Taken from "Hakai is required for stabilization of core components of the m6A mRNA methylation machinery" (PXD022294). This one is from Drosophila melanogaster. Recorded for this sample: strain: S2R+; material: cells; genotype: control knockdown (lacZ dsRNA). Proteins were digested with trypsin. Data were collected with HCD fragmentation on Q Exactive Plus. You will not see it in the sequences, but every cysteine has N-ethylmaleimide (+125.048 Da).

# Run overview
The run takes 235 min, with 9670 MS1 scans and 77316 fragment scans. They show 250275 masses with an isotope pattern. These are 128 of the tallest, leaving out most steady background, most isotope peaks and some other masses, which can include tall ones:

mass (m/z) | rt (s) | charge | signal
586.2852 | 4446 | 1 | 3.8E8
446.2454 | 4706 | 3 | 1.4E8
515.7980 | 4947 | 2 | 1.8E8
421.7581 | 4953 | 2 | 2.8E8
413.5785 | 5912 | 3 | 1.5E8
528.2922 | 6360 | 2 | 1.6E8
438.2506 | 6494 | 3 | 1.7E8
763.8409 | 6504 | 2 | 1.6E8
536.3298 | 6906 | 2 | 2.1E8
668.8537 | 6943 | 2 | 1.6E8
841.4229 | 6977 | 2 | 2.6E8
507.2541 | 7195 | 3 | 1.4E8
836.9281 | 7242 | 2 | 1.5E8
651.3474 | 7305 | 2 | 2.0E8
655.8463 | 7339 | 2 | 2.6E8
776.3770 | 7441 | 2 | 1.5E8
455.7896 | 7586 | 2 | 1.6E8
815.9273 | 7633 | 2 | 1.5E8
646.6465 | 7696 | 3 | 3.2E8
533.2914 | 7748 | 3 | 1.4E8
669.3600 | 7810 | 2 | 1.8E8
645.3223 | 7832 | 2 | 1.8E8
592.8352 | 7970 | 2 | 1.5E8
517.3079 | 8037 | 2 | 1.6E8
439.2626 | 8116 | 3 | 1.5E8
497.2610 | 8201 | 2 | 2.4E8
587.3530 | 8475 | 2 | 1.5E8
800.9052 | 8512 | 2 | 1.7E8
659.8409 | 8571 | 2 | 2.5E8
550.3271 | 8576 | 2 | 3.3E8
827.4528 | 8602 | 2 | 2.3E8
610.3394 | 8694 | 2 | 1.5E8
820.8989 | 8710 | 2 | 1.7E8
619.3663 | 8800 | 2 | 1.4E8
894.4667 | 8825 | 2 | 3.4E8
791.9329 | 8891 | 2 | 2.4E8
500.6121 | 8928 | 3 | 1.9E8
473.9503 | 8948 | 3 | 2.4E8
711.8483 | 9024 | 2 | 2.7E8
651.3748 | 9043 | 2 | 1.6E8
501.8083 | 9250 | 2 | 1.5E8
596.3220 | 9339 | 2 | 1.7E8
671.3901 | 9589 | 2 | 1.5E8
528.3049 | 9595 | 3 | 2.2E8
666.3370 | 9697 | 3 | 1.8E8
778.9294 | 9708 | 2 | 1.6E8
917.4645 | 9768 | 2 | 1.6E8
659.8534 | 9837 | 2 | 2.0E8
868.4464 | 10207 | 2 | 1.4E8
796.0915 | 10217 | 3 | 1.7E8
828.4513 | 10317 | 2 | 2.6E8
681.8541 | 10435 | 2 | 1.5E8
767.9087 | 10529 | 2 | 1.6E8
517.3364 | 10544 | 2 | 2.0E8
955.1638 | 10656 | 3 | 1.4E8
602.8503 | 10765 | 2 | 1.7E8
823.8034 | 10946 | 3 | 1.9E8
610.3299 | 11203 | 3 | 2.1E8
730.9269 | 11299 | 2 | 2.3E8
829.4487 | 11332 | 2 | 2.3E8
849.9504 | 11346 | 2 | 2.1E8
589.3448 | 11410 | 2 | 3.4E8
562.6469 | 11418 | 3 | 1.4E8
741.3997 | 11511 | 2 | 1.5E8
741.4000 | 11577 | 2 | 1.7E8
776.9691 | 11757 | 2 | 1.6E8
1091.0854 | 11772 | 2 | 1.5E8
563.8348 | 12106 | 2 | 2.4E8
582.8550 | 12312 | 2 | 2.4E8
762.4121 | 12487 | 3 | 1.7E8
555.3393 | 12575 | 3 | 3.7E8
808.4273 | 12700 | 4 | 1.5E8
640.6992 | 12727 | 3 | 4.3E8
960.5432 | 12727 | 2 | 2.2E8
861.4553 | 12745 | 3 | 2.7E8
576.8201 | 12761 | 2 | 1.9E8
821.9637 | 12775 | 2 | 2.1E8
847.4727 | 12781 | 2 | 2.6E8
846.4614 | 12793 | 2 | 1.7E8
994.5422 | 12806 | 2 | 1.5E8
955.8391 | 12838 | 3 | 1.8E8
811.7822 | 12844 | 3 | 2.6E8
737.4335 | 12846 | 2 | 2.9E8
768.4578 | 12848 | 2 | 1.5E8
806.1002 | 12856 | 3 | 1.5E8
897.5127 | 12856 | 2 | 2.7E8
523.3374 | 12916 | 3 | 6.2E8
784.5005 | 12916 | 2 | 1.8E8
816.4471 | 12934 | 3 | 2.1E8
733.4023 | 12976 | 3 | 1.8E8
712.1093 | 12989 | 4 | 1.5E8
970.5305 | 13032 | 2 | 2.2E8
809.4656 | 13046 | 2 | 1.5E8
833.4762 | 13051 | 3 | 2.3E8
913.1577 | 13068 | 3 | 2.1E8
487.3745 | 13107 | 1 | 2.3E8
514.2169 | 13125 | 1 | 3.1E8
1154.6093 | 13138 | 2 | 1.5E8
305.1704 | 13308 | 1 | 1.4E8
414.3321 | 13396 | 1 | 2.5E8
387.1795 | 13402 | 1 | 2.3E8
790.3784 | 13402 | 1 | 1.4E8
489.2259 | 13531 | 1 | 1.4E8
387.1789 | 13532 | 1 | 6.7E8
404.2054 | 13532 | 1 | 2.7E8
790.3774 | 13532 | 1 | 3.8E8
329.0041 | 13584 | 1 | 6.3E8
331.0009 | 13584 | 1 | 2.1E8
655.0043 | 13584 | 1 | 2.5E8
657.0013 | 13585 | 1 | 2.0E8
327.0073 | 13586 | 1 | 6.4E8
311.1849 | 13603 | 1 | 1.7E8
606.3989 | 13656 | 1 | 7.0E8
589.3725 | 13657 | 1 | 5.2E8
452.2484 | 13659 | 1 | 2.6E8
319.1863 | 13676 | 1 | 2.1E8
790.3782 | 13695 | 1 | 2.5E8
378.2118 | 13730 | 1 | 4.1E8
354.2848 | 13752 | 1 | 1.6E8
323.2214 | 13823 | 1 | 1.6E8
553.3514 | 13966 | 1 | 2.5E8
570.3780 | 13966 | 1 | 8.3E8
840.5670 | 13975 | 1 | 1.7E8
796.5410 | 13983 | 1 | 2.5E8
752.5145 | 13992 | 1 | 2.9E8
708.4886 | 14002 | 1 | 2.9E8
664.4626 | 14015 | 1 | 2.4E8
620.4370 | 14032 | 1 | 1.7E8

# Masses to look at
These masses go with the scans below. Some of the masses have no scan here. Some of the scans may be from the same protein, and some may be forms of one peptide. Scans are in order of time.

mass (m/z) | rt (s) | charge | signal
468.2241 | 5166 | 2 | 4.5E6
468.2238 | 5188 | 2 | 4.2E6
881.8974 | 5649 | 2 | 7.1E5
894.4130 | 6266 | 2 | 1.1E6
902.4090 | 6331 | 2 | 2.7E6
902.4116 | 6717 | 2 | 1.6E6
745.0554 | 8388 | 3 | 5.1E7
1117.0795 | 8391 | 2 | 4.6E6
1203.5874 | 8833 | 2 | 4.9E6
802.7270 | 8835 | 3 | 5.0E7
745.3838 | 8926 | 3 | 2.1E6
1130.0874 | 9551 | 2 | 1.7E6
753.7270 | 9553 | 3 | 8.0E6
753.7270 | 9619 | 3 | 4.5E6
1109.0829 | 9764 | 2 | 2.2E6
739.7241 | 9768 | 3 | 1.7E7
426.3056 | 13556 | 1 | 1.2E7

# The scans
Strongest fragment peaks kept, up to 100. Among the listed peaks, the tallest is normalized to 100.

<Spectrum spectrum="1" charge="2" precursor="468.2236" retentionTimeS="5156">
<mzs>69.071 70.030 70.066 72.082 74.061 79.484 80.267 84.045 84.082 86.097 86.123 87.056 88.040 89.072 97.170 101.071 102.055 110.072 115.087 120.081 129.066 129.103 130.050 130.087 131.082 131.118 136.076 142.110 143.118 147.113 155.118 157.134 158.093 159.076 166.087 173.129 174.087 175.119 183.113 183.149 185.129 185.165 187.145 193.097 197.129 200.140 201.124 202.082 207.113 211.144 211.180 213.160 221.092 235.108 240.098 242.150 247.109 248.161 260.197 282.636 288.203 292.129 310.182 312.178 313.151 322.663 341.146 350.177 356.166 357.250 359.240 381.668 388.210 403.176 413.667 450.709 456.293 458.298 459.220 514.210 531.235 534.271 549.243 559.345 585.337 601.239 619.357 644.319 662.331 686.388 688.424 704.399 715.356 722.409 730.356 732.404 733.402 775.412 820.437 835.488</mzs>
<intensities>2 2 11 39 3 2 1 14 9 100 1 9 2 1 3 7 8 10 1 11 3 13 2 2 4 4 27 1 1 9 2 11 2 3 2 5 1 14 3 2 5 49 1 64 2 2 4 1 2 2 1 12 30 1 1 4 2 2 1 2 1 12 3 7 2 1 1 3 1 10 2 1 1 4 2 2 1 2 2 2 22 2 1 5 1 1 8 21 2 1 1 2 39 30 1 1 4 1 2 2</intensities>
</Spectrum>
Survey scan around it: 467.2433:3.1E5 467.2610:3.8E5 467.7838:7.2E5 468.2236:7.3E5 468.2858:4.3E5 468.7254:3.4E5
Annotated peaks:
84.045,immonium Q-NH3
86.097,immonium L/I
101.071,immonium Q
136.076,immonium Y
157.134,int AI-CO
158.093,y(1)-NH3
175.119,y(1)
185.129,int AI
193.097,a(2)
207.113,int YA-CO
221.092,b(2)
235.108,int YA
242.150,int IQ
292.129,b(3)
322.663,y(4)(2+)
403.176,y(2)
459.220,precursor-H2O(2+)
514.210,y(3)-NH3
531.235,y(3)
644.319,y(4)
715.356,y(5)
Plausible peptides:
  GYAIQCR 98%
Likely also present: VIYTTPIK, 2+, precursor 467.78. Ions: y(1) 147.113, b(2) 213.160, y(2) 260.197, y(3) 357.250, y(4) 458.298, y(5) 559.345, y(6) 722.409, y(7) 835.488

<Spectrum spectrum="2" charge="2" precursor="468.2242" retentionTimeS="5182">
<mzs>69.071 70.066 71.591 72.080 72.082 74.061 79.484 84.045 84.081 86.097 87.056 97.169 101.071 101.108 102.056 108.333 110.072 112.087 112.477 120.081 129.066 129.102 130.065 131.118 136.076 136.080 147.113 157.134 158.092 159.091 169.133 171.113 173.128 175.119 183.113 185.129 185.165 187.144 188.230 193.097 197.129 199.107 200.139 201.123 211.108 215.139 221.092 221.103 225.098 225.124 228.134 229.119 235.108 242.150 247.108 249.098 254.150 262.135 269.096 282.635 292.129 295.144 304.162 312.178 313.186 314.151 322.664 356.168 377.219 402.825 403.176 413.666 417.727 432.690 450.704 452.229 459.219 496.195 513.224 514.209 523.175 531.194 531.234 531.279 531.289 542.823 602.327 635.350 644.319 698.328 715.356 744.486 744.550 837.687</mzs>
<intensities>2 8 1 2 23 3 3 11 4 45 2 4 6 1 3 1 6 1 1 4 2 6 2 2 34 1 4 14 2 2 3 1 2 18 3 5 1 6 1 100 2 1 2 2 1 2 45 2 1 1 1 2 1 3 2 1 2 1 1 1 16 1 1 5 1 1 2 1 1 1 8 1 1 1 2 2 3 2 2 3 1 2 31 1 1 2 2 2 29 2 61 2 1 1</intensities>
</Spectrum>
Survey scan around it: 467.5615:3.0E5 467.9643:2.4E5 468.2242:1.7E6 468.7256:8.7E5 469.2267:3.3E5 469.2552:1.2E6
Same precursor as scan 1 and at about the same time. Shared peaks include scan 1's b(2), b(3), y(1), y(2), y(3), y(4), y(4)(2+) and y(5).
Annotated peaks:
84.045,immonium Q-NH3
86.097,immonium L/I
101.071,immonium Q
112.087,immonium R-NH3
136.076,immonium Y
157.134,int AI-CO
158.092,y(1)-NH3
175.119,y(1)
185.129,int AI
193.097,a(2)
221.092,b(2)
235.108,int YA
242.150,int IQ
292.129,b(3)
313.186,int AIQ
314.151,y(4)-NH3(2+)
322.664,y(4)(2+)
403.176,y(2)
459.219,precursor-H2O(2+)
513.224,y(3)-H2O
514.209,y(3)-NH3
531.234,y(3)
644.319,y(4)
698.328,y(5)-NH3
715.356,y(5)
Plausible peptides:
  GYAIQCR 99%

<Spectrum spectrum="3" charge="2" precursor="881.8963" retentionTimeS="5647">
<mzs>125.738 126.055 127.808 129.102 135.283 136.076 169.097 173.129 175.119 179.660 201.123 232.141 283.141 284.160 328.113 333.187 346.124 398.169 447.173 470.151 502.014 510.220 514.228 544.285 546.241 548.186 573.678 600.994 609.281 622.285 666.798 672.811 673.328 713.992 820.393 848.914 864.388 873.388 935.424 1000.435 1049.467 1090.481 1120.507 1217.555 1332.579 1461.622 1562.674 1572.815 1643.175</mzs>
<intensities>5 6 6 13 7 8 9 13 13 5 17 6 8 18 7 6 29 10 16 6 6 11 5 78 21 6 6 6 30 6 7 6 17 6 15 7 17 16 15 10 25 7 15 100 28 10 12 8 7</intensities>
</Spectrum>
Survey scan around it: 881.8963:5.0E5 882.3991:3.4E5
Annotated peaks:
169.097,int PA
173.129,a(2)
175.119,y(1)
201.123,b(2)
232.141,y(2)
283.141,int PAN
284.160,b(3)-H2O
328.113,int TED-H2O
333.187,y(3)
346.124,int TED
398.169,int DPAN
447.173,int TTED
544.285,y(5)
546.241,b(5)
609.281,y(11)(2+)
666.798,y(12)(2+)
673.328,y(6)
820.393,y(7)
873.388,precursor-NH3(2+)
935.424,y(8)
1049.467,y(9)
1090.481,b(10)
1120.507,y(10)
1217.555,y(11)
1332.579,y(12)
1461.622,y(13)
1562.674,y(14)
Plausible peptides:
  VTTEDPANDFQ[Deamidated]PNTGR 99%

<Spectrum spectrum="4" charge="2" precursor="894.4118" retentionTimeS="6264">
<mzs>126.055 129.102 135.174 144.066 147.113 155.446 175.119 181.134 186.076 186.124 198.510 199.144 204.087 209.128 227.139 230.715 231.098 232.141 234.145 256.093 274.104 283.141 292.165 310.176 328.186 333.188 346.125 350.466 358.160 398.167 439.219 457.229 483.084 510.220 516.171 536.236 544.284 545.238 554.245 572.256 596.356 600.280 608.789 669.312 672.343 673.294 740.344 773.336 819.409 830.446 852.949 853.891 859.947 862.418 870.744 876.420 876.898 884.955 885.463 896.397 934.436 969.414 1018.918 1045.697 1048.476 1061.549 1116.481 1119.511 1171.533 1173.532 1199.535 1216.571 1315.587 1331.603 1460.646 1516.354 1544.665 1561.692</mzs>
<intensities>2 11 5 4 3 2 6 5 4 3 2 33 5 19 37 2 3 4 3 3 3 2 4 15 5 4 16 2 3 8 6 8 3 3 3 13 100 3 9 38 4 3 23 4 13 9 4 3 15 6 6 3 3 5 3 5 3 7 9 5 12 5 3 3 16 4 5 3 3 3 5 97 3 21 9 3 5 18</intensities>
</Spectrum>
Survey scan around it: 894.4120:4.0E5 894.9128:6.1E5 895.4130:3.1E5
Compared with scan 3, the neutral mass is about 25.03 Da heavier. The peaks in common include scan 3's y(1), y(2), y(3) and y(5).
Annotated peaks:
175.119,y(1)
199.144,a(2)
209.128,b(2)-H2O
227.139,b(2)
231.098,int TE
232.141,y(2)
283.141,int PAN
310.176,b(3)-H2O
328.186,b(3)
333.188,y(3)
346.125,int TED
398.167,int DPAN
439.219,b(4)-H2O
457.229,b(4)
544.284,y(5)
545.238,int PANDF
554.245,b(5)-H2O
572.256,b(5)
600.280,y(11)-NH3(2+)
608.789,y(11)(2+)
669.312,b(6)
672.343,y(6)
673.294,int PANDFQ
740.344,b(7)
819.409,y(7)
934.436,y(8)
969.414,b(9)
1048.476,y(9)
1116.481,b(10)
1119.511,y(10)
1199.535,y(11)-NH3
1216.571,y(11)
1331.603,y(12)
1460.646,y(13)
1544.665,y(14)-NH3
1561.692,y(14)
Plausible peptides:
  [Delta:H(2)C(2)]-VTTEDPANDFQPNTGR 85%

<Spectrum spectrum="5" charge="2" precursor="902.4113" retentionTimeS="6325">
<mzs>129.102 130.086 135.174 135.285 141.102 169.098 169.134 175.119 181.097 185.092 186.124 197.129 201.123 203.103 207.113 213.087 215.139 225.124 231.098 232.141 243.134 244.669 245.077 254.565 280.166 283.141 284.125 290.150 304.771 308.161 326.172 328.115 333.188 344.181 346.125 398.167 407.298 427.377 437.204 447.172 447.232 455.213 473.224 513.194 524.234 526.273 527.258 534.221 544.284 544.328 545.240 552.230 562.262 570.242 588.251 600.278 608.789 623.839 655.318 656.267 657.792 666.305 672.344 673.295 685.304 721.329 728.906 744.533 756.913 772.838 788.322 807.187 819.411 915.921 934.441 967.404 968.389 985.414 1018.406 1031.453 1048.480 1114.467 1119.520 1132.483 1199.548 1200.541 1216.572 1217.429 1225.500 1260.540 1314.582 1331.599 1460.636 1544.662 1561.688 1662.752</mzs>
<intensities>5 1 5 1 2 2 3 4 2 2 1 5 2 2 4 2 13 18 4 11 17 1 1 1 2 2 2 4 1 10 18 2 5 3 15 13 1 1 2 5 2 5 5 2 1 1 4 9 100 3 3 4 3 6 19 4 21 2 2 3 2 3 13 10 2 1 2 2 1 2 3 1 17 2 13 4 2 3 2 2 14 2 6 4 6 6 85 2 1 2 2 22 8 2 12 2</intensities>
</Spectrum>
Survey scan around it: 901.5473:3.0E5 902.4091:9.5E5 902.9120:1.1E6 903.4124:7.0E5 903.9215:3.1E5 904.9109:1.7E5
Against scan 4, the neutral mass is about 16.00 Da heavier. Recurring here: that scan's y(8), y(9), y(10), y(11), y(11)(2+), y(12), y(13) and y(14). Shifted by that mass: that scan's b(2) to 243.134, b(3) to 344.181, b(4) to 473.224, b(5) to 588.251, b(6) to 685.304.
Annotated peaks:
141.102,int PA-CO
169.098,int PA
175.119,y(1)
185.092,int DP-CO
203.103,int TT
213.087,int DP
215.139,a(2)
225.124,b(2)-H2O
231.098,int TE
232.141,y(2)
243.134,b(2)
245.077,int ED
283.141,int PAN
284.125,int DPA
326.172,b(3)-H2O
328.115,int TED-H2O
333.188,y(3)
344.181,b(3)
346.125,int TED
398.167,int DPAN
447.172,int TTED
447.232,y(4)
455.213,b(4)-H2O
473.224,b(4)
526.273,y(5)-H2O
527.258,y(5)-NH3
544.284,y(5)
545.240,int PANDF
570.242,b(5)-H2O
588.251,b(5)
600.278,y(11)-NH3(2+)
608.789,y(11)(2+)
655.318,y(6)-NH3
657.792,y(12)-NH3(2+)
666.305,y(12)(2+)
672.344,y(6)
673.295,int PANDFQ
685.304,b(6)
772.838,y(14)-NH3(2+)
819.411,y(7)
934.441,y(8)
967.404,b(9)-H2O
968.389,b(9)-NH3
985.414,b(9)
1031.453,y(9)-NH3
1048.480,y(9)
1114.467,b(10)-H2O
1119.520,y(10)
1132.483,b(10)
1199.548,y(11)-NH3
1200.541,y(11)-NH3+i
1216.572,y(11)
1260.540,b(11)
1314.582,y(12)-NH3
1331.599,y(12)
1460.636,y(13)
1544.662,y(14)-NH3
1561.688,y(14)
Plausible peptides:
  [Acetyl]-VTTEDPANDFQPNTGR 55%

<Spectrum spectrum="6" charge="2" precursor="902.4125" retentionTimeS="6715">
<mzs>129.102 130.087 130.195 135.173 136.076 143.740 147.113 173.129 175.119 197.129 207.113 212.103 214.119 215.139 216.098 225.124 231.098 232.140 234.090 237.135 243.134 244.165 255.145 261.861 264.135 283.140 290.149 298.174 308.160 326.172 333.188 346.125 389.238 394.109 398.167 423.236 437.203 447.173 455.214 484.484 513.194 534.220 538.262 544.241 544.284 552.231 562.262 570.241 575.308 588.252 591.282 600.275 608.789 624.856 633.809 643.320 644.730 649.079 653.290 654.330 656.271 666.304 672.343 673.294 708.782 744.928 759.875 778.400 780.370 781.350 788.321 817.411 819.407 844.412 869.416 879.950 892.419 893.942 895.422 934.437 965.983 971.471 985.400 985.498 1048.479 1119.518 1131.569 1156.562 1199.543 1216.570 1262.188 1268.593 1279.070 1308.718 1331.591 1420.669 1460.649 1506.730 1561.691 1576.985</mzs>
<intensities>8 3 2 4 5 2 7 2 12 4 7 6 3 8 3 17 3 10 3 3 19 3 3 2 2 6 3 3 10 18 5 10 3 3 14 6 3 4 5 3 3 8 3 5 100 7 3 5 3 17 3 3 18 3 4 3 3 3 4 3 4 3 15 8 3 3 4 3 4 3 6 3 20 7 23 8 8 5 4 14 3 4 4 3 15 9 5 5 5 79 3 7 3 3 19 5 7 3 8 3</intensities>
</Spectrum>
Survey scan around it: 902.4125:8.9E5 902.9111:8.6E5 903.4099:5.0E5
Against scan 4, this peptide measures about 16.00 Da heavier. The peaks in common include scan 4's y(8), y(9), y(10), y(11), y(11)(2+), y(12), y(13) and y(14). Shifted by that mass: scan 4's b(2) to 243.134, b(5) to 588.252.
Annotated peaks:
175.119,y(1)
212.103,int PN
215.139,a(2)
216.098,int NT
225.124,b(2)-H2O
231.098,int TE
232.140,y(2)
243.134,b(2)
283.140,int PAN
326.172,b(3)-H2O
333.188,y(3)
346.125,int TED
398.167,int DPAN
447.173,int TTED
455.214,b(4)-H2O
544.284,y(5)
570.241,b(5)-H2O
588.252,b(5)
600.275,y(11)-NH3(2+)
608.789,y(11)(2+)
654.330,y(6)-H2O
666.304,y(12)(2+)
672.343,y(6)
673.294,int PANDFQ
781.350,y(14)(2+)
819.407,y(7)
934.437,y(8)
1048.479,y(9)
1119.518,y(10)
1199.543,y(11)-NH3
1216.570,y(11)
1331.591,y(12)
1460.649,y(13)
1561.691,y(14)
Plausible peptides:
  [Acetyl]-VTTEDPANDFQPNTGR 70%

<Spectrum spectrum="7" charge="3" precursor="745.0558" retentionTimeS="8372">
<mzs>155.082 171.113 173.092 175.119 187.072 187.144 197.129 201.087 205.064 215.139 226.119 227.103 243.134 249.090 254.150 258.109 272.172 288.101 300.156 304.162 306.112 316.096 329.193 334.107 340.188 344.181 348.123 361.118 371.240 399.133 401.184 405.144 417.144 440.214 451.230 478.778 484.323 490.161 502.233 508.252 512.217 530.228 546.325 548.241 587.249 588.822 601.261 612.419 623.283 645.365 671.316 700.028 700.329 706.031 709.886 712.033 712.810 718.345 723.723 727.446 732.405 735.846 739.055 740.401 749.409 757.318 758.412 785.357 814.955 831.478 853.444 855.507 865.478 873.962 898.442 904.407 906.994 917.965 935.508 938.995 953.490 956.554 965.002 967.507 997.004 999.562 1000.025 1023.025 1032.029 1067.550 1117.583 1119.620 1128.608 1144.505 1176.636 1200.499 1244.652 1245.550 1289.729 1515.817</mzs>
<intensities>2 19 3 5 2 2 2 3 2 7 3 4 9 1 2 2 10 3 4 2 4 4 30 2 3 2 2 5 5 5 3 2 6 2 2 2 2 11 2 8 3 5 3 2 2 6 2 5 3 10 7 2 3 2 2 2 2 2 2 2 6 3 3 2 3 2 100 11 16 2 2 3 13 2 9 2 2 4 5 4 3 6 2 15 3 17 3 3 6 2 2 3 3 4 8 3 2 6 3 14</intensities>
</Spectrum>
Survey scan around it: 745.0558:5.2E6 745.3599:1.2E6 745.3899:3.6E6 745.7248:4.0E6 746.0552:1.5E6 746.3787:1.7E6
Annotated peaks:
171.113,b(2)
173.092,int AE-CO
175.119,y(1)
187.072,int EG
187.144,int TL-CO
197.129,int VP
201.087,int AE
205.064,int GM[Oxidation]
215.139,int TL
227.103,int PE
243.134,int EL
249.090,int M[Oxidation]T
258.109,int AEG
272.172,y(2)
288.101,int GM[Oxidation]T-H2O
300.156,b(3)
306.112,int GM[Oxidation]T
316.096,int EGM[Oxidation]-H2O
334.107,int EGM[Oxidation]
340.188,int LPE
371.240,y(3)
405.144,int AEGM[Oxidation]
440.214,b(5)-CH4SO
478.778,y(8)(2+)
484.323,y(4)
587.249,b(6)-H2O
588.822,y(10)(2+)
612.419,y(5)
645.365,y(11)(2+)
700.329,b(7)-H2O
709.886,y(12)(2+)
712.033,y(19)(3+)
718.345,b(7)
723.723,precursor-CH4SO(3+)
727.446,y(6)
739.055,precursor-H2O(3+)
749.409,y(13)-H2O(2+)
758.412,y(13)(2+)
814.955,y(14)(2+)
855.507,y(7)
865.478,y(15)(2+)
906.994,y(16)-CH4SO(2+)
935.508,y(17)-CH4SO(2+)
938.995,y(16)(2+)
956.554,y(8)
967.507,y(17)(2+)
1000.025,y(18)-CH4SO(2+)
1023.025,y(18)-H2O(2+)
1032.029,y(18)(2+)
1067.550,y(19)(2+)
1119.620,y(9)
1176.636,y(10)
1289.729,y(11)
1515.817,y(13)
Plausible peptides:
  VAEGM[Oxidation]TLPELGYTQDKIVPR 99%

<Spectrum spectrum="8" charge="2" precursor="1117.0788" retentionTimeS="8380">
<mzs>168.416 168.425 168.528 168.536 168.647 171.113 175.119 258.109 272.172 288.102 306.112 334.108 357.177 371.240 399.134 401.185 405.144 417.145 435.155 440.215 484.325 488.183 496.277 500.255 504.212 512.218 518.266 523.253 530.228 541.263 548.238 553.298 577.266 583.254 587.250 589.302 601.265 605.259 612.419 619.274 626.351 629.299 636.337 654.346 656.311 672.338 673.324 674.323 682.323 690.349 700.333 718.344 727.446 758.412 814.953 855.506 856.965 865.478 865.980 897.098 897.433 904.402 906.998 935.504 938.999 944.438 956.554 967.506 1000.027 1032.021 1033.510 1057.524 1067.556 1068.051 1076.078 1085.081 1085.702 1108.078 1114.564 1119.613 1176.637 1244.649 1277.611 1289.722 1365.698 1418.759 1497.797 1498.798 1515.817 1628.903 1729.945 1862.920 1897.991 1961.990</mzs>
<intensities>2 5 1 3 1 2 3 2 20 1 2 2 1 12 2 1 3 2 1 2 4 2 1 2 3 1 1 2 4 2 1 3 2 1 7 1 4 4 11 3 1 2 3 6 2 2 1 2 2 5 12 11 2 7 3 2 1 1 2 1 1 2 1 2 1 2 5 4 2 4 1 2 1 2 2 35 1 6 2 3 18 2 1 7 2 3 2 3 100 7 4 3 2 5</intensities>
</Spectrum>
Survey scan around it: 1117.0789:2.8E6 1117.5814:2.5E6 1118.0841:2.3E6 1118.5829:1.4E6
Same neutral mass as scan 7, at another charge and at about the same time. The peaks in common include that scan's y(13), y(13)(2+), y(14)(2+), y(15)(2+), y(16)(2+), y(17)(2+), y(18)(2+) and y(19)(2+).
Annotated peaks:
171.113,b(2)
175.119,y(1)
258.109,int AEG
272.172,y(2)
288.102,int GM[Oxidation]T-H2O
306.112,int GM[Oxidation]T
334.108,int EGM[Oxidation]
357.177,b(4)
371.240,y(3)
405.144,int AEGM[Oxidation]
435.155,int EGM[Oxidation]T
440.215,b(5)-CH4SO
484.325,y(4)
504.212,b(5)
541.263,b(6)-CH4SO
577.266,a(6)
587.250,b(6)-H2O
605.259,b(6)
612.419,y(5)
654.346,b(7)-CH4SO
690.349,a(7)
700.333,b(7)-H2O
718.344,b(7)
727.446,y(6)
758.412,y(13)(2+)
814.953,y(14)(2+)
855.506,y(7)
856.965,y(15)-NH3(2+)
865.478,y(15)(2+)
906.998,y(16)-CH4SO(2+)
935.504,y(17)-CH4SO(2+)
938.999,y(16)(2+)
944.438,b(9)
956.554,y(8)
967.506,y(17)(2+)
1000.027,y(18)-CH4SO(2+)
1032.021,y(18)(2+)
1057.524,b(10)
1067.556,y(19)(2+)
1068.051,y(19)(2+)+i
1085.081,precursor-CH4SO(2+)
1108.078,precursor-H2O(2+)
1119.613,y(9)
1176.637,y(10)
1277.611,b(12)
1289.722,y(11)
1418.759,y(12)
1497.797,y(13)-H2O
1498.798,y(13)-NH3
1515.817,y(13)
1628.903,y(14)
1729.945,y(15)
1862.920,b(17)
1897.991,b(18)-CH4SO
1961.990,b(18)
Plausible peptides:
  VAEGM[Oxidation]TLPELGYTQDKIVPR 99%

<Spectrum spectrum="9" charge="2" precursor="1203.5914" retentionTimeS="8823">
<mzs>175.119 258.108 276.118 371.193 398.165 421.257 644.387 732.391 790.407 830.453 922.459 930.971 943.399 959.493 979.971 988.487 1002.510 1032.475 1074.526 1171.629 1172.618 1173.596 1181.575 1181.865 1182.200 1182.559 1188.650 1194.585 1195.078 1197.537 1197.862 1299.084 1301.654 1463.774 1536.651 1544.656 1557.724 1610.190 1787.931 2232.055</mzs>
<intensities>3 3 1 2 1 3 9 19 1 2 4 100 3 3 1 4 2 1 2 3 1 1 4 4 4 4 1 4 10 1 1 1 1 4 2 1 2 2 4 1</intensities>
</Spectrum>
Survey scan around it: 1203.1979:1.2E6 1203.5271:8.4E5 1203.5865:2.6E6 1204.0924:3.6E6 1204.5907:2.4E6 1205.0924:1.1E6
Against scan 3, this peptide measures about 643.39 Da heavier. Shared peaks include scan 3's y(1). Shifted by that mass, divided by the ion's charge: that scan's y(7) to 1463.774 (y(12) here), y(11)(2+) to 930.971 (y(16)(2+) here), y(12)(2+) to 988.487 (y(17)(2+) here).
Annotated peaks:
175.119,y(1)
398.165,int DPAN
421.257,y(3)
732.391,y(12)(2+)
922.459,y(16)-NH3(2+)
930.971,y(16)(2+)
943.399,b(9)
979.971,y(17)-NH3(2+)
988.487,y(17)(2+)
1171.629,y(10)-NH3
1188.650,y(10)
1194.585,precursor-H2O(2+)
1195.078,precursor-NH3(2+)
1463.774,y(12)
2232.055,b(20)
Plausible peptides:
  VTTEDPANDFQPNTGRLEVFR 90%

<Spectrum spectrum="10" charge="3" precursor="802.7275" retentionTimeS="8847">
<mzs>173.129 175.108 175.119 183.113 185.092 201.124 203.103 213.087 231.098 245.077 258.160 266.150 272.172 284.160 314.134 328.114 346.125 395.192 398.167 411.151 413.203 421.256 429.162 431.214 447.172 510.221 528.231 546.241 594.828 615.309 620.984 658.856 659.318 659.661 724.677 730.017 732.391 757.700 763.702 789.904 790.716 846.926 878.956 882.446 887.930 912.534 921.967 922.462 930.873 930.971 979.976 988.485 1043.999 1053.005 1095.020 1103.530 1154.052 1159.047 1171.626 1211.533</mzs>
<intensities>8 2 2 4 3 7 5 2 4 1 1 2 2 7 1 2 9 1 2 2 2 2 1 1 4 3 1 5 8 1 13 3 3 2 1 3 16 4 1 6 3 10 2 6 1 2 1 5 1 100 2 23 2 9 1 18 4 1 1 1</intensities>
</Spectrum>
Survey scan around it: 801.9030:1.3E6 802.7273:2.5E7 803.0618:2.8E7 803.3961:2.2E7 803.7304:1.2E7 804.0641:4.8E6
The same neutral mass as scan 9, at another charge and at about the same time. Recurring here: scan 9's y(1), y(3), y(12)(2+), y(16)(2+) and y(17)(2+).
Annotated peaks:
173.129,a(2)
175.108,int TT-CO
175.119,y(1)
183.113,b(2)-H2O
185.092,int DP-CO
201.124,b(2)
203.103,int TT
213.087,int DP
231.098,int TE
245.077,int ED
284.160,b(3)-H2O
328.114,int TED-H2O
346.125,int TED
398.167,int DPAN
413.203,b(4)-H2O
421.256,y(3)
431.214,b(4)
447.172,int TTED
528.231,b(5)-H2O
546.241,b(5)
594.828,y(10)(2+)
658.856,y(11)(2+)
732.391,y(12)(2+)
789.904,y(13)(2+)
846.926,y(14)(2+)
882.446,y(15)(2+)
921.967,y(16)-H2O(2+)
922.462,y(16)-NH3(2+)
930.971,y(16)(2+)
979.976,y(17)-NH3(2+)
988.485,y(17)(2+)
1043.999,y(18)-H2O(2+)
1053.005,y(18)(2+)
1095.020,y(19)-NH3(2+)
1103.530,y(19)(2+)
1154.052,y(20)(2+)
1171.626,y(10)-NH3
Plausible peptides:
  VTTEDPANDFQPNTGRLEVFR 99%

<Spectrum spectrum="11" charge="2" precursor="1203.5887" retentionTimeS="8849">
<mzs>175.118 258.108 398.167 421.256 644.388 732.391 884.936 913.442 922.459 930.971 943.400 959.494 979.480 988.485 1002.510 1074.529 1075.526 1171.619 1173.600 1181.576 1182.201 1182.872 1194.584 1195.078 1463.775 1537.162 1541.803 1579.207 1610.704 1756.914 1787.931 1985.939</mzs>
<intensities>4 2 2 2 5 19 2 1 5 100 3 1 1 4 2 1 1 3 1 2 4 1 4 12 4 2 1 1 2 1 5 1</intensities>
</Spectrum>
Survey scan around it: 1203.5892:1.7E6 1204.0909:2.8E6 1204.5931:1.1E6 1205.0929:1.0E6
The same neutral mass as scan 10, at another charge and at about the same time. Recurring here: that scan's y(1), y(3), y(12)(2+), y(16)(2+) and y(17)(2+).
Annotated peaks:
175.118,y(1)
398.167,int DPAN
421.256,y(3)
732.391,y(12)(2+)
922.459,y(16)-NH3(2+)
930.971,y(16)(2+)
943.400,b(9)
979.480,y(17)-H2O(2+)
988.485,y(17)(2+)
1171.619,y(10)-NH3
1194.584,precursor-H2O(2+)
1195.078,precursor-NH3(2+)
1463.775,y(12)
Plausible peptides:
  VTTEDPANDFQPNTGRLEVFR 90%

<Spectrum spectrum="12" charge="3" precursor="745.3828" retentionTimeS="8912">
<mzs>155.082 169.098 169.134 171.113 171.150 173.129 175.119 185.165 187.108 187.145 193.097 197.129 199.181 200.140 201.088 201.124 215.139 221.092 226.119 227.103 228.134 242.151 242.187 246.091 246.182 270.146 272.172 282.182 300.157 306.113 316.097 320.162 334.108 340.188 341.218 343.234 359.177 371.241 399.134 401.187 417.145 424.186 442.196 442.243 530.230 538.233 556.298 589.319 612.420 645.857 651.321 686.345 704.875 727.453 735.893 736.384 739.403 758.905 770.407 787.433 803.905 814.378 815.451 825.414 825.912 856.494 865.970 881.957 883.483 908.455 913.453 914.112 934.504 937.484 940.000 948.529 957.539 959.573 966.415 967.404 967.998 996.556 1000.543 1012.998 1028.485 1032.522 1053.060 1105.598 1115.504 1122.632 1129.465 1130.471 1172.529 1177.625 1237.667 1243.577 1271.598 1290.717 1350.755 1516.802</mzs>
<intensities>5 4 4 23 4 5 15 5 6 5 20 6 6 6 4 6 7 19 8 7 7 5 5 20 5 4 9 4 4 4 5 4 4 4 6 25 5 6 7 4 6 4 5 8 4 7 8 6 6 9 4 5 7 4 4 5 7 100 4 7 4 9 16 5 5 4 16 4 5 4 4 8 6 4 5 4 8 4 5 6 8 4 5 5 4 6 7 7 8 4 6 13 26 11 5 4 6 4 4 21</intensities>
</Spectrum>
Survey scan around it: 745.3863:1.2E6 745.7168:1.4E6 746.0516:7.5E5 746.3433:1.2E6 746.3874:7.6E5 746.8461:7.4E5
Against scan 7, the neutral mass is about 0.98 Da heavier. Recurring here: scan 7's b(2), b(3), y(1), y(2), y(3), y(5) and y(6). Shifted by that mass, divided by the ion's charge: that scan's y(7) to 856.494, y(8) to 957.539, y(10) to 1177.625, y(10)(2+) to 589.319, y(11) to 1290.717.
Annotated peaks:
171.113,b(2)
175.119,y(1)
272.172,y(2)
300.157,b(3)
306.113,int GM[Oxidation]T
316.097,int EGM[Oxidation]-H2O
334.108,int EGM[Oxidation]
340.188,int LPE
371.241,y(3)
589.319,y(10)(2+)
612.420,y(5)
645.857,y(11)(2+)
727.453,y(6)
758.905,y(13)(2+)
815.451,y(14)(2+)
856.494,y(7)
865.970,y(15)(2+)
957.539,y(8)
967.998,y(17)(2+)
1032.522,y(18)(2+)
1177.625,y(10)
1290.717,y(11)
1516.802,y(13)
Plausible peptides:
  VAEGM[Oxidation]TLPELGYTQ[Deamidated]DKIVPR 99%

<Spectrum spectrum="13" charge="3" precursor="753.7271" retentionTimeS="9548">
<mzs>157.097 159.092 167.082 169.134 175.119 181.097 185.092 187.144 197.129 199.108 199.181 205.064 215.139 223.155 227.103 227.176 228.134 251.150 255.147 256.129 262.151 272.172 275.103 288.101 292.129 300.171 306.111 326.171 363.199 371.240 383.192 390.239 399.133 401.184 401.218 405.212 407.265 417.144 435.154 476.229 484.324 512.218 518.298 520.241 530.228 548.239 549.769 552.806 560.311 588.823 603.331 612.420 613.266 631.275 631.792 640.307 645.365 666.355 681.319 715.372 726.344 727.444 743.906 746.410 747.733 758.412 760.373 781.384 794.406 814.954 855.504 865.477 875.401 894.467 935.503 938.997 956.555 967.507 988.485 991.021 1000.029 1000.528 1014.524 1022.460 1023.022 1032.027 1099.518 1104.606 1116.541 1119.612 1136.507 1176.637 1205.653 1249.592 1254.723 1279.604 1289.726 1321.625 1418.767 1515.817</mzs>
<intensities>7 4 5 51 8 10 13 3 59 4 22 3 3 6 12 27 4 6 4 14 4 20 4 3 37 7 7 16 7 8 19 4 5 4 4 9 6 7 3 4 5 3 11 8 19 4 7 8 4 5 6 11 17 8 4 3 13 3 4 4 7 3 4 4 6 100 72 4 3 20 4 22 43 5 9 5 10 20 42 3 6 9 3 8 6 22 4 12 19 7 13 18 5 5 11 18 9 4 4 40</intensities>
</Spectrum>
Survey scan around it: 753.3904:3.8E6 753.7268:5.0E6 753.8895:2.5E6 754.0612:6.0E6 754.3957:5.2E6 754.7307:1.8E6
Relative to scan 7, the neutral mass is about 26.01 Da heavier. The peaks in common include that scan's y(11)(2+), y(13), y(13)(2+), y(14)(2+), y(15)(2+), y(16)(2+), y(17)(2+) and y(18)(2+). Moved by the same mass: scan 7's b(2) to 197.129, b(3) to 326.171.
Annotated peaks:
169.134,a(2)
175.119,y(1)
187.144,int TL-CO
197.129,b(2)
199.108,int PE-CO
205.064,int GM[Oxidation]
215.139,int TL
227.103,int PE
255.147,y(2)-NH3
272.172,y(2)
288.101,int GM[Oxidation]T-H2O
306.111,int GM[Oxidation]T
326.171,b(3)
371.240,y(3)
383.192,b(4)
435.154,int EGM[Oxidation]T
484.324,y(4)
512.218,b(5)-H2O
530.228,b(5)
560.311,y(9)(2+)
588.823,y(10)(2+)
612.420,y(5)
613.266,b(6)-H2O
631.275,b(6)
645.365,y(11)(2+)
726.344,b(7)-H2O
727.444,y(6)
758.412,y(13)(2+)
814.954,y(14)(2+)
855.504,y(7)
865.477,y(15)(2+)
935.503,y(17)-CH4SO(2+)
938.997,y(16)(2+)
956.555,y(8)
967.507,y(17)(2+)
1000.029,y(18)-CH4SO(2+)
1000.528,y(18)-CH4SO(2+)+i
1023.022,y(18)-H2O(2+)
1032.027,y(18)(2+)
1119.612,y(9)
1176.637,y(10)
1289.726,y(11)
1418.767,y(12)
1515.817,y(13)
Plausible peptides:
  [Delta:H(2)C(2)]-VAEGM[Oxidation]TLPELGYTQDKIVPR 85%

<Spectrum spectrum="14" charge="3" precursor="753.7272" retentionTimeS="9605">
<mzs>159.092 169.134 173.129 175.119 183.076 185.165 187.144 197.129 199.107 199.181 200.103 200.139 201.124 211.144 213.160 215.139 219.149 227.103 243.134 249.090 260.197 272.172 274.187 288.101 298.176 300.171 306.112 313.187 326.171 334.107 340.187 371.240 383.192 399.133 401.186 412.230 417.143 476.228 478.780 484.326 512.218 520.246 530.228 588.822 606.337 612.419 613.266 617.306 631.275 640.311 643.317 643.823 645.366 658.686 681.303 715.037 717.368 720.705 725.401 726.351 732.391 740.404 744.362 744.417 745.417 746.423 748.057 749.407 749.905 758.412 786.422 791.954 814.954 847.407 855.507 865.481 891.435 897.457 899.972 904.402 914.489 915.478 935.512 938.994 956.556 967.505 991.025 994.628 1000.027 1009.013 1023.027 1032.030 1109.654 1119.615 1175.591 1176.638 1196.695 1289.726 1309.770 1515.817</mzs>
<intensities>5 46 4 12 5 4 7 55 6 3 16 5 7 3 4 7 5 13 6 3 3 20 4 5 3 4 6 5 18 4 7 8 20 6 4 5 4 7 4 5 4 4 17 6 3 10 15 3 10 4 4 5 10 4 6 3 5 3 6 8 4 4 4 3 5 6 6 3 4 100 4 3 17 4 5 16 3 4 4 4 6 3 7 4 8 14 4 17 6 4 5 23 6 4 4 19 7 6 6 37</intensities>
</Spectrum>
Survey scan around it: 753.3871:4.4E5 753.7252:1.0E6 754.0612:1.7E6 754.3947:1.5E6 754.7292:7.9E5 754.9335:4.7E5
Same precursor as scan 13. Recurring here: that scan's y(11)(2+), y(13), y(13)(2+), y(14)(2+), y(15)(2+), y(16)(2+), y(17)(2+) and y(18)(2+).
Annotated peaks:
169.134,a(2)
175.119,y(1)
185.165,int IV-CO
187.144,int TL-CO
197.129,b(2)
199.107,int PE-CO
211.144,int LP
213.160,int IV
215.139,int TL
227.103,int PE
243.134,int EL
249.090,int M[Oxidation]T
272.172,y(2)
288.101,int GM[Oxidation]T-H2O
298.176,a(3)
306.112,int GM[Oxidation]T
326.171,b(3)
334.107,int EGM[Oxidation]
340.187,int LPE
371.240,y(3)
383.192,b(4)
478.780,y(8)(2+)
484.326,y(4)
512.218,b(5)-H2O
530.228,b(5)
588.822,y(10)(2+)
612.419,y(5)
613.266,b(6)-H2O
631.275,b(6)
645.366,y(11)(2+)
726.351,b(7)-H2O
732.391,precursor-CH4SO(3+)
744.362,b(7)
748.057,precursor-NH3(3+)
749.407,y(13)-H2O(2+)
749.905,y(13)-NH3(2+)
758.412,y(13)(2+)
814.954,y(14)(2+)
855.507,y(7)
865.481,y(15)(2+)
935.512,y(17)-CH4SO(2+)
938.994,y(16)(2+)
956.556,y(8)
967.505,y(17)(2+)
1000.027,y(18)-CH4SO(2+)
1023.027,y(18)-H2O(2+)
1032.030,y(18)(2+)
1119.615,y(9)
1176.638,y(10)
1289.726,y(11)
1515.817,y(13)
Plausible peptides:
  [Delta:H(2)C(2)]-VAEGM[Oxidation]TLPELGYTQDKIVPR 85%

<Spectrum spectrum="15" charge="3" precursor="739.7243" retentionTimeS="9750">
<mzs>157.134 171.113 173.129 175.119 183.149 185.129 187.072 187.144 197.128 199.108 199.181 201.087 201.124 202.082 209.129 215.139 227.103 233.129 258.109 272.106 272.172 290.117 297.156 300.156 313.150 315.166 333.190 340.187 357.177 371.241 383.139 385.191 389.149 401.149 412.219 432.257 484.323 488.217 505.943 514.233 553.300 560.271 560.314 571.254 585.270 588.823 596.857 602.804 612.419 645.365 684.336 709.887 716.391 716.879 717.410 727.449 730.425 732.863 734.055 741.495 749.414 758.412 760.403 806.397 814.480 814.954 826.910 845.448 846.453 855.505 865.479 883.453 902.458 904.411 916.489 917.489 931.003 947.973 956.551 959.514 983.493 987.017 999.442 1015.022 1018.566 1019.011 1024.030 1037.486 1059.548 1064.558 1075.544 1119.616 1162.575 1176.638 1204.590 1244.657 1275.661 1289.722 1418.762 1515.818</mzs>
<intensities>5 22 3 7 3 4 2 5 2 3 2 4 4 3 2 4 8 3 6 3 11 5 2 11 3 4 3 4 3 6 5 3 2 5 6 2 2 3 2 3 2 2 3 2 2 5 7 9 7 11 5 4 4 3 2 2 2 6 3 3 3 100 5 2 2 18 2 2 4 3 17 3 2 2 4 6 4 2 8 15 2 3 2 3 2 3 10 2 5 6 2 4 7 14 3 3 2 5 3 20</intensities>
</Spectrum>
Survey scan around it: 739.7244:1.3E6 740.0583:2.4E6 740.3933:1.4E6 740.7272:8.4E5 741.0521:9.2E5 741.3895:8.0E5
Against scan 8, this peptide measures about 15.99 Da lighter. Shared peaks include scan 8's y(9), y(10), y(11), y(12), y(13), y(13)(2+), y(14)(2+) and y(15)(2+). Moved by the same mass, divided by the ion's charge: scan 8's b(5) to 488.217, y(16)(2+) to 931.003, y(17)(2+) to 959.514, y(18)(2+) to 1024.030, y(19)(2+) to 1059.548.
Annotated peaks:
171.113,b(2)
175.119,y(1)
187.072,int EG
187.144,int TL-CO
197.128,int VP
199.108,int PE-CO
201.087,int AE
215.139,int TL
227.103,int PE
258.109,int AEG
272.106,int GMT-H2O
272.172,y(2)
290.117,int GMT
300.156,b(3)
340.187,int LPE
357.177,b(4)
371.241,y(3)
389.149,int AEGM
484.323,y(4)
488.217,b(5)
560.271,int PELGY
560.314,y(9)(2+)
571.254,b(6)-H2O
588.823,y(10)(2+)
612.419,y(5)
645.365,y(11)(2+)
684.336,b(7)-H2O
709.887,y(12)(2+)
727.449,y(6)
734.055,precursor-NH3(3+)
749.414,y(13)-H2O(2+)
758.412,y(13)(2+)
814.954,y(14)(2+)
855.505,y(7)
865.479,y(15)(2+)
931.003,y(16)(2+)
956.551,y(8)
959.514,y(17)(2+)
1015.022,y(18)-H2O(2+)
1024.030,y(18)(2+)
1059.548,y(19)(2+)
1119.616,y(9)
1176.638,y(10)
1289.722,y(11)
1418.762,y(12)
1515.818,y(13)
Plausible peptides:
  VAEGMTLPELGYTQDKIVPR 99%
Likely also present: NSLSDTVAENLWK, 2+, precursor 738.88. Ions: b(2) 202.082, b(3) 315.166, y(2) 333.190, y(6) 760.403, y(9) 1075.544, y(10) 1162.575, y(11) 1275.661

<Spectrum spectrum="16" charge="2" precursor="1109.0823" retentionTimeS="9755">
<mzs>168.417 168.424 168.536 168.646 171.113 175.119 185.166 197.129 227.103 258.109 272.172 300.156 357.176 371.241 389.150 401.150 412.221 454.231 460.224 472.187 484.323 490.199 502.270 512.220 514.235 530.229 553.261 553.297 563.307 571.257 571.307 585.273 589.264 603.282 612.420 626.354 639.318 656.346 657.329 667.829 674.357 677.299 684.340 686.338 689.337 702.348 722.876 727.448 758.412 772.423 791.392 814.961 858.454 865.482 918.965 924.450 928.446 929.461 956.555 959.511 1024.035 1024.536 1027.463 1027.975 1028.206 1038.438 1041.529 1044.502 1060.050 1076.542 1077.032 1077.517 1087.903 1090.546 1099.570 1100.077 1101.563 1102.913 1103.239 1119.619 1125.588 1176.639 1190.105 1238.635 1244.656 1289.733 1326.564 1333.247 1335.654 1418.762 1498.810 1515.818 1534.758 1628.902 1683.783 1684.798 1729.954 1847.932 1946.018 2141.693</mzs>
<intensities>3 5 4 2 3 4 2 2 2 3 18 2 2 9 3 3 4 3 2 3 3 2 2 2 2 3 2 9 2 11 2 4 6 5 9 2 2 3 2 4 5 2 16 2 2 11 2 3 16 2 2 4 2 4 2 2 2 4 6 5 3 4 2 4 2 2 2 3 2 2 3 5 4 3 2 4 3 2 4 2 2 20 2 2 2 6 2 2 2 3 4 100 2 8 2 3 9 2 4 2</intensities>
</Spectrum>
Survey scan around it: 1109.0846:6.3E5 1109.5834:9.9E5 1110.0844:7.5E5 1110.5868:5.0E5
The same neutral mass as scan 15, at another charge and at about the same time. The peaks in common include that scan's y(11), y(12), y(13), y(13)(2+), y(14)(2+), y(15)(2+), y(17)(2+) and y(18)(2+).
Annotated peaks:
171.113,b(2)
175.119,y(1)
197.129,int VP
227.103,int PE
258.109,int AEG
272.172,y(2)
300.156,b(3)
357.176,b(4)
371.241,y(3)
389.150,int AEGM
484.323,y(4)
571.257,b(6)-H2O
589.264,b(6)
612.420,y(5)
674.357,a(7)
684.340,b(7)-H2O
702.348,b(7)
727.448,y(6)
758.412,y(13)(2+)
814.961,y(14)(2+)
865.482,y(15)(2+)
928.446,b(9)
956.555,y(8)
959.511,y(17)(2+)
1024.035,y(18)(2+)
1024.536,y(18)(2+)+i
1041.529,b(10)
1100.077,precursor-H2O(2+)
1119.619,y(9)
1176.639,y(10)
1289.733,y(11)
1418.762,y(12)
1515.818,y(13)
1628.902,y(14)
1729.954,y(15)
1946.018,b(18)
Plausible peptides:
  VAEGMTLPELGYTQDKIVPR 99%

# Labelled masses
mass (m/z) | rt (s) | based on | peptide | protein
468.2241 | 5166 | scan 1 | GYAIQCR | Pcb
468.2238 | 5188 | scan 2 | GYAIQCR | Pcb
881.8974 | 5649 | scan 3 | VTTEDPANDFQ[Deamidated]PNTGR | Pcb
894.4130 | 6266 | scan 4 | [Delta:H(2)C(2)]-VTTEDPANDFQPNTGR | Pcb
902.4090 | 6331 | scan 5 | [Acetyl]-VTTEDPANDFQPNTGR (uncertain) | Pcb, if the peptide is right
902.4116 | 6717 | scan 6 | [Acetyl]-VTTEDPANDFQPNTGR (uncertain) | Pcb, if the peptide is right
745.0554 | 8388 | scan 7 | VAEGM[Oxidation]TLPELGYTQDKIVPR | Pcb
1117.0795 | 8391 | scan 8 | VAEGM[Oxidation]TLPELGYTQDKIVPR | Pcb
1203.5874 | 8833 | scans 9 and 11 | VTTEDPANDFQPNTGRLEVFR | Pcb
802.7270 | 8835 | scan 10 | VTTEDPANDFQPNTGRLEVFR | Pcb
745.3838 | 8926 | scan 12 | VAEGM[Oxidation]TLPELGYTQ[Deamidated]DKIVPR | Pcb
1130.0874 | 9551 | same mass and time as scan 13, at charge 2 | [Delta:H(2)C(2)]-VAEGM[Oxidation]TLPELGYTQDKIVPR | Pcb
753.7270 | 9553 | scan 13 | [Delta:H(2)C(2)]-VAEGM[Oxidation]TLPELGYTQDKIVPR | Pcb
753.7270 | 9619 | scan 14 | [Delta:H(2)C(2)]-VAEGM[Oxidation]TLPELGYTQDKIVPR | Pcb
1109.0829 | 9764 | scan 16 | VAEGMTLPELGYTQDKIVPR | Pcb
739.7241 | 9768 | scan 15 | VAEGMTLPELGYTQDKIVPR | Pcb
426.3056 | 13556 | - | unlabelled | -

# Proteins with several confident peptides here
- Scans 1, 2, 3, 4, 7, 8, 9, 10, 11, 12, 13, 14, 15 and 16: 4 peptides of Pyruvate carboxylase (Pcb, Q0E9E2). These scans cover residues 353-400 of its 1197 residues. Scans 5 and 6 may belong here too.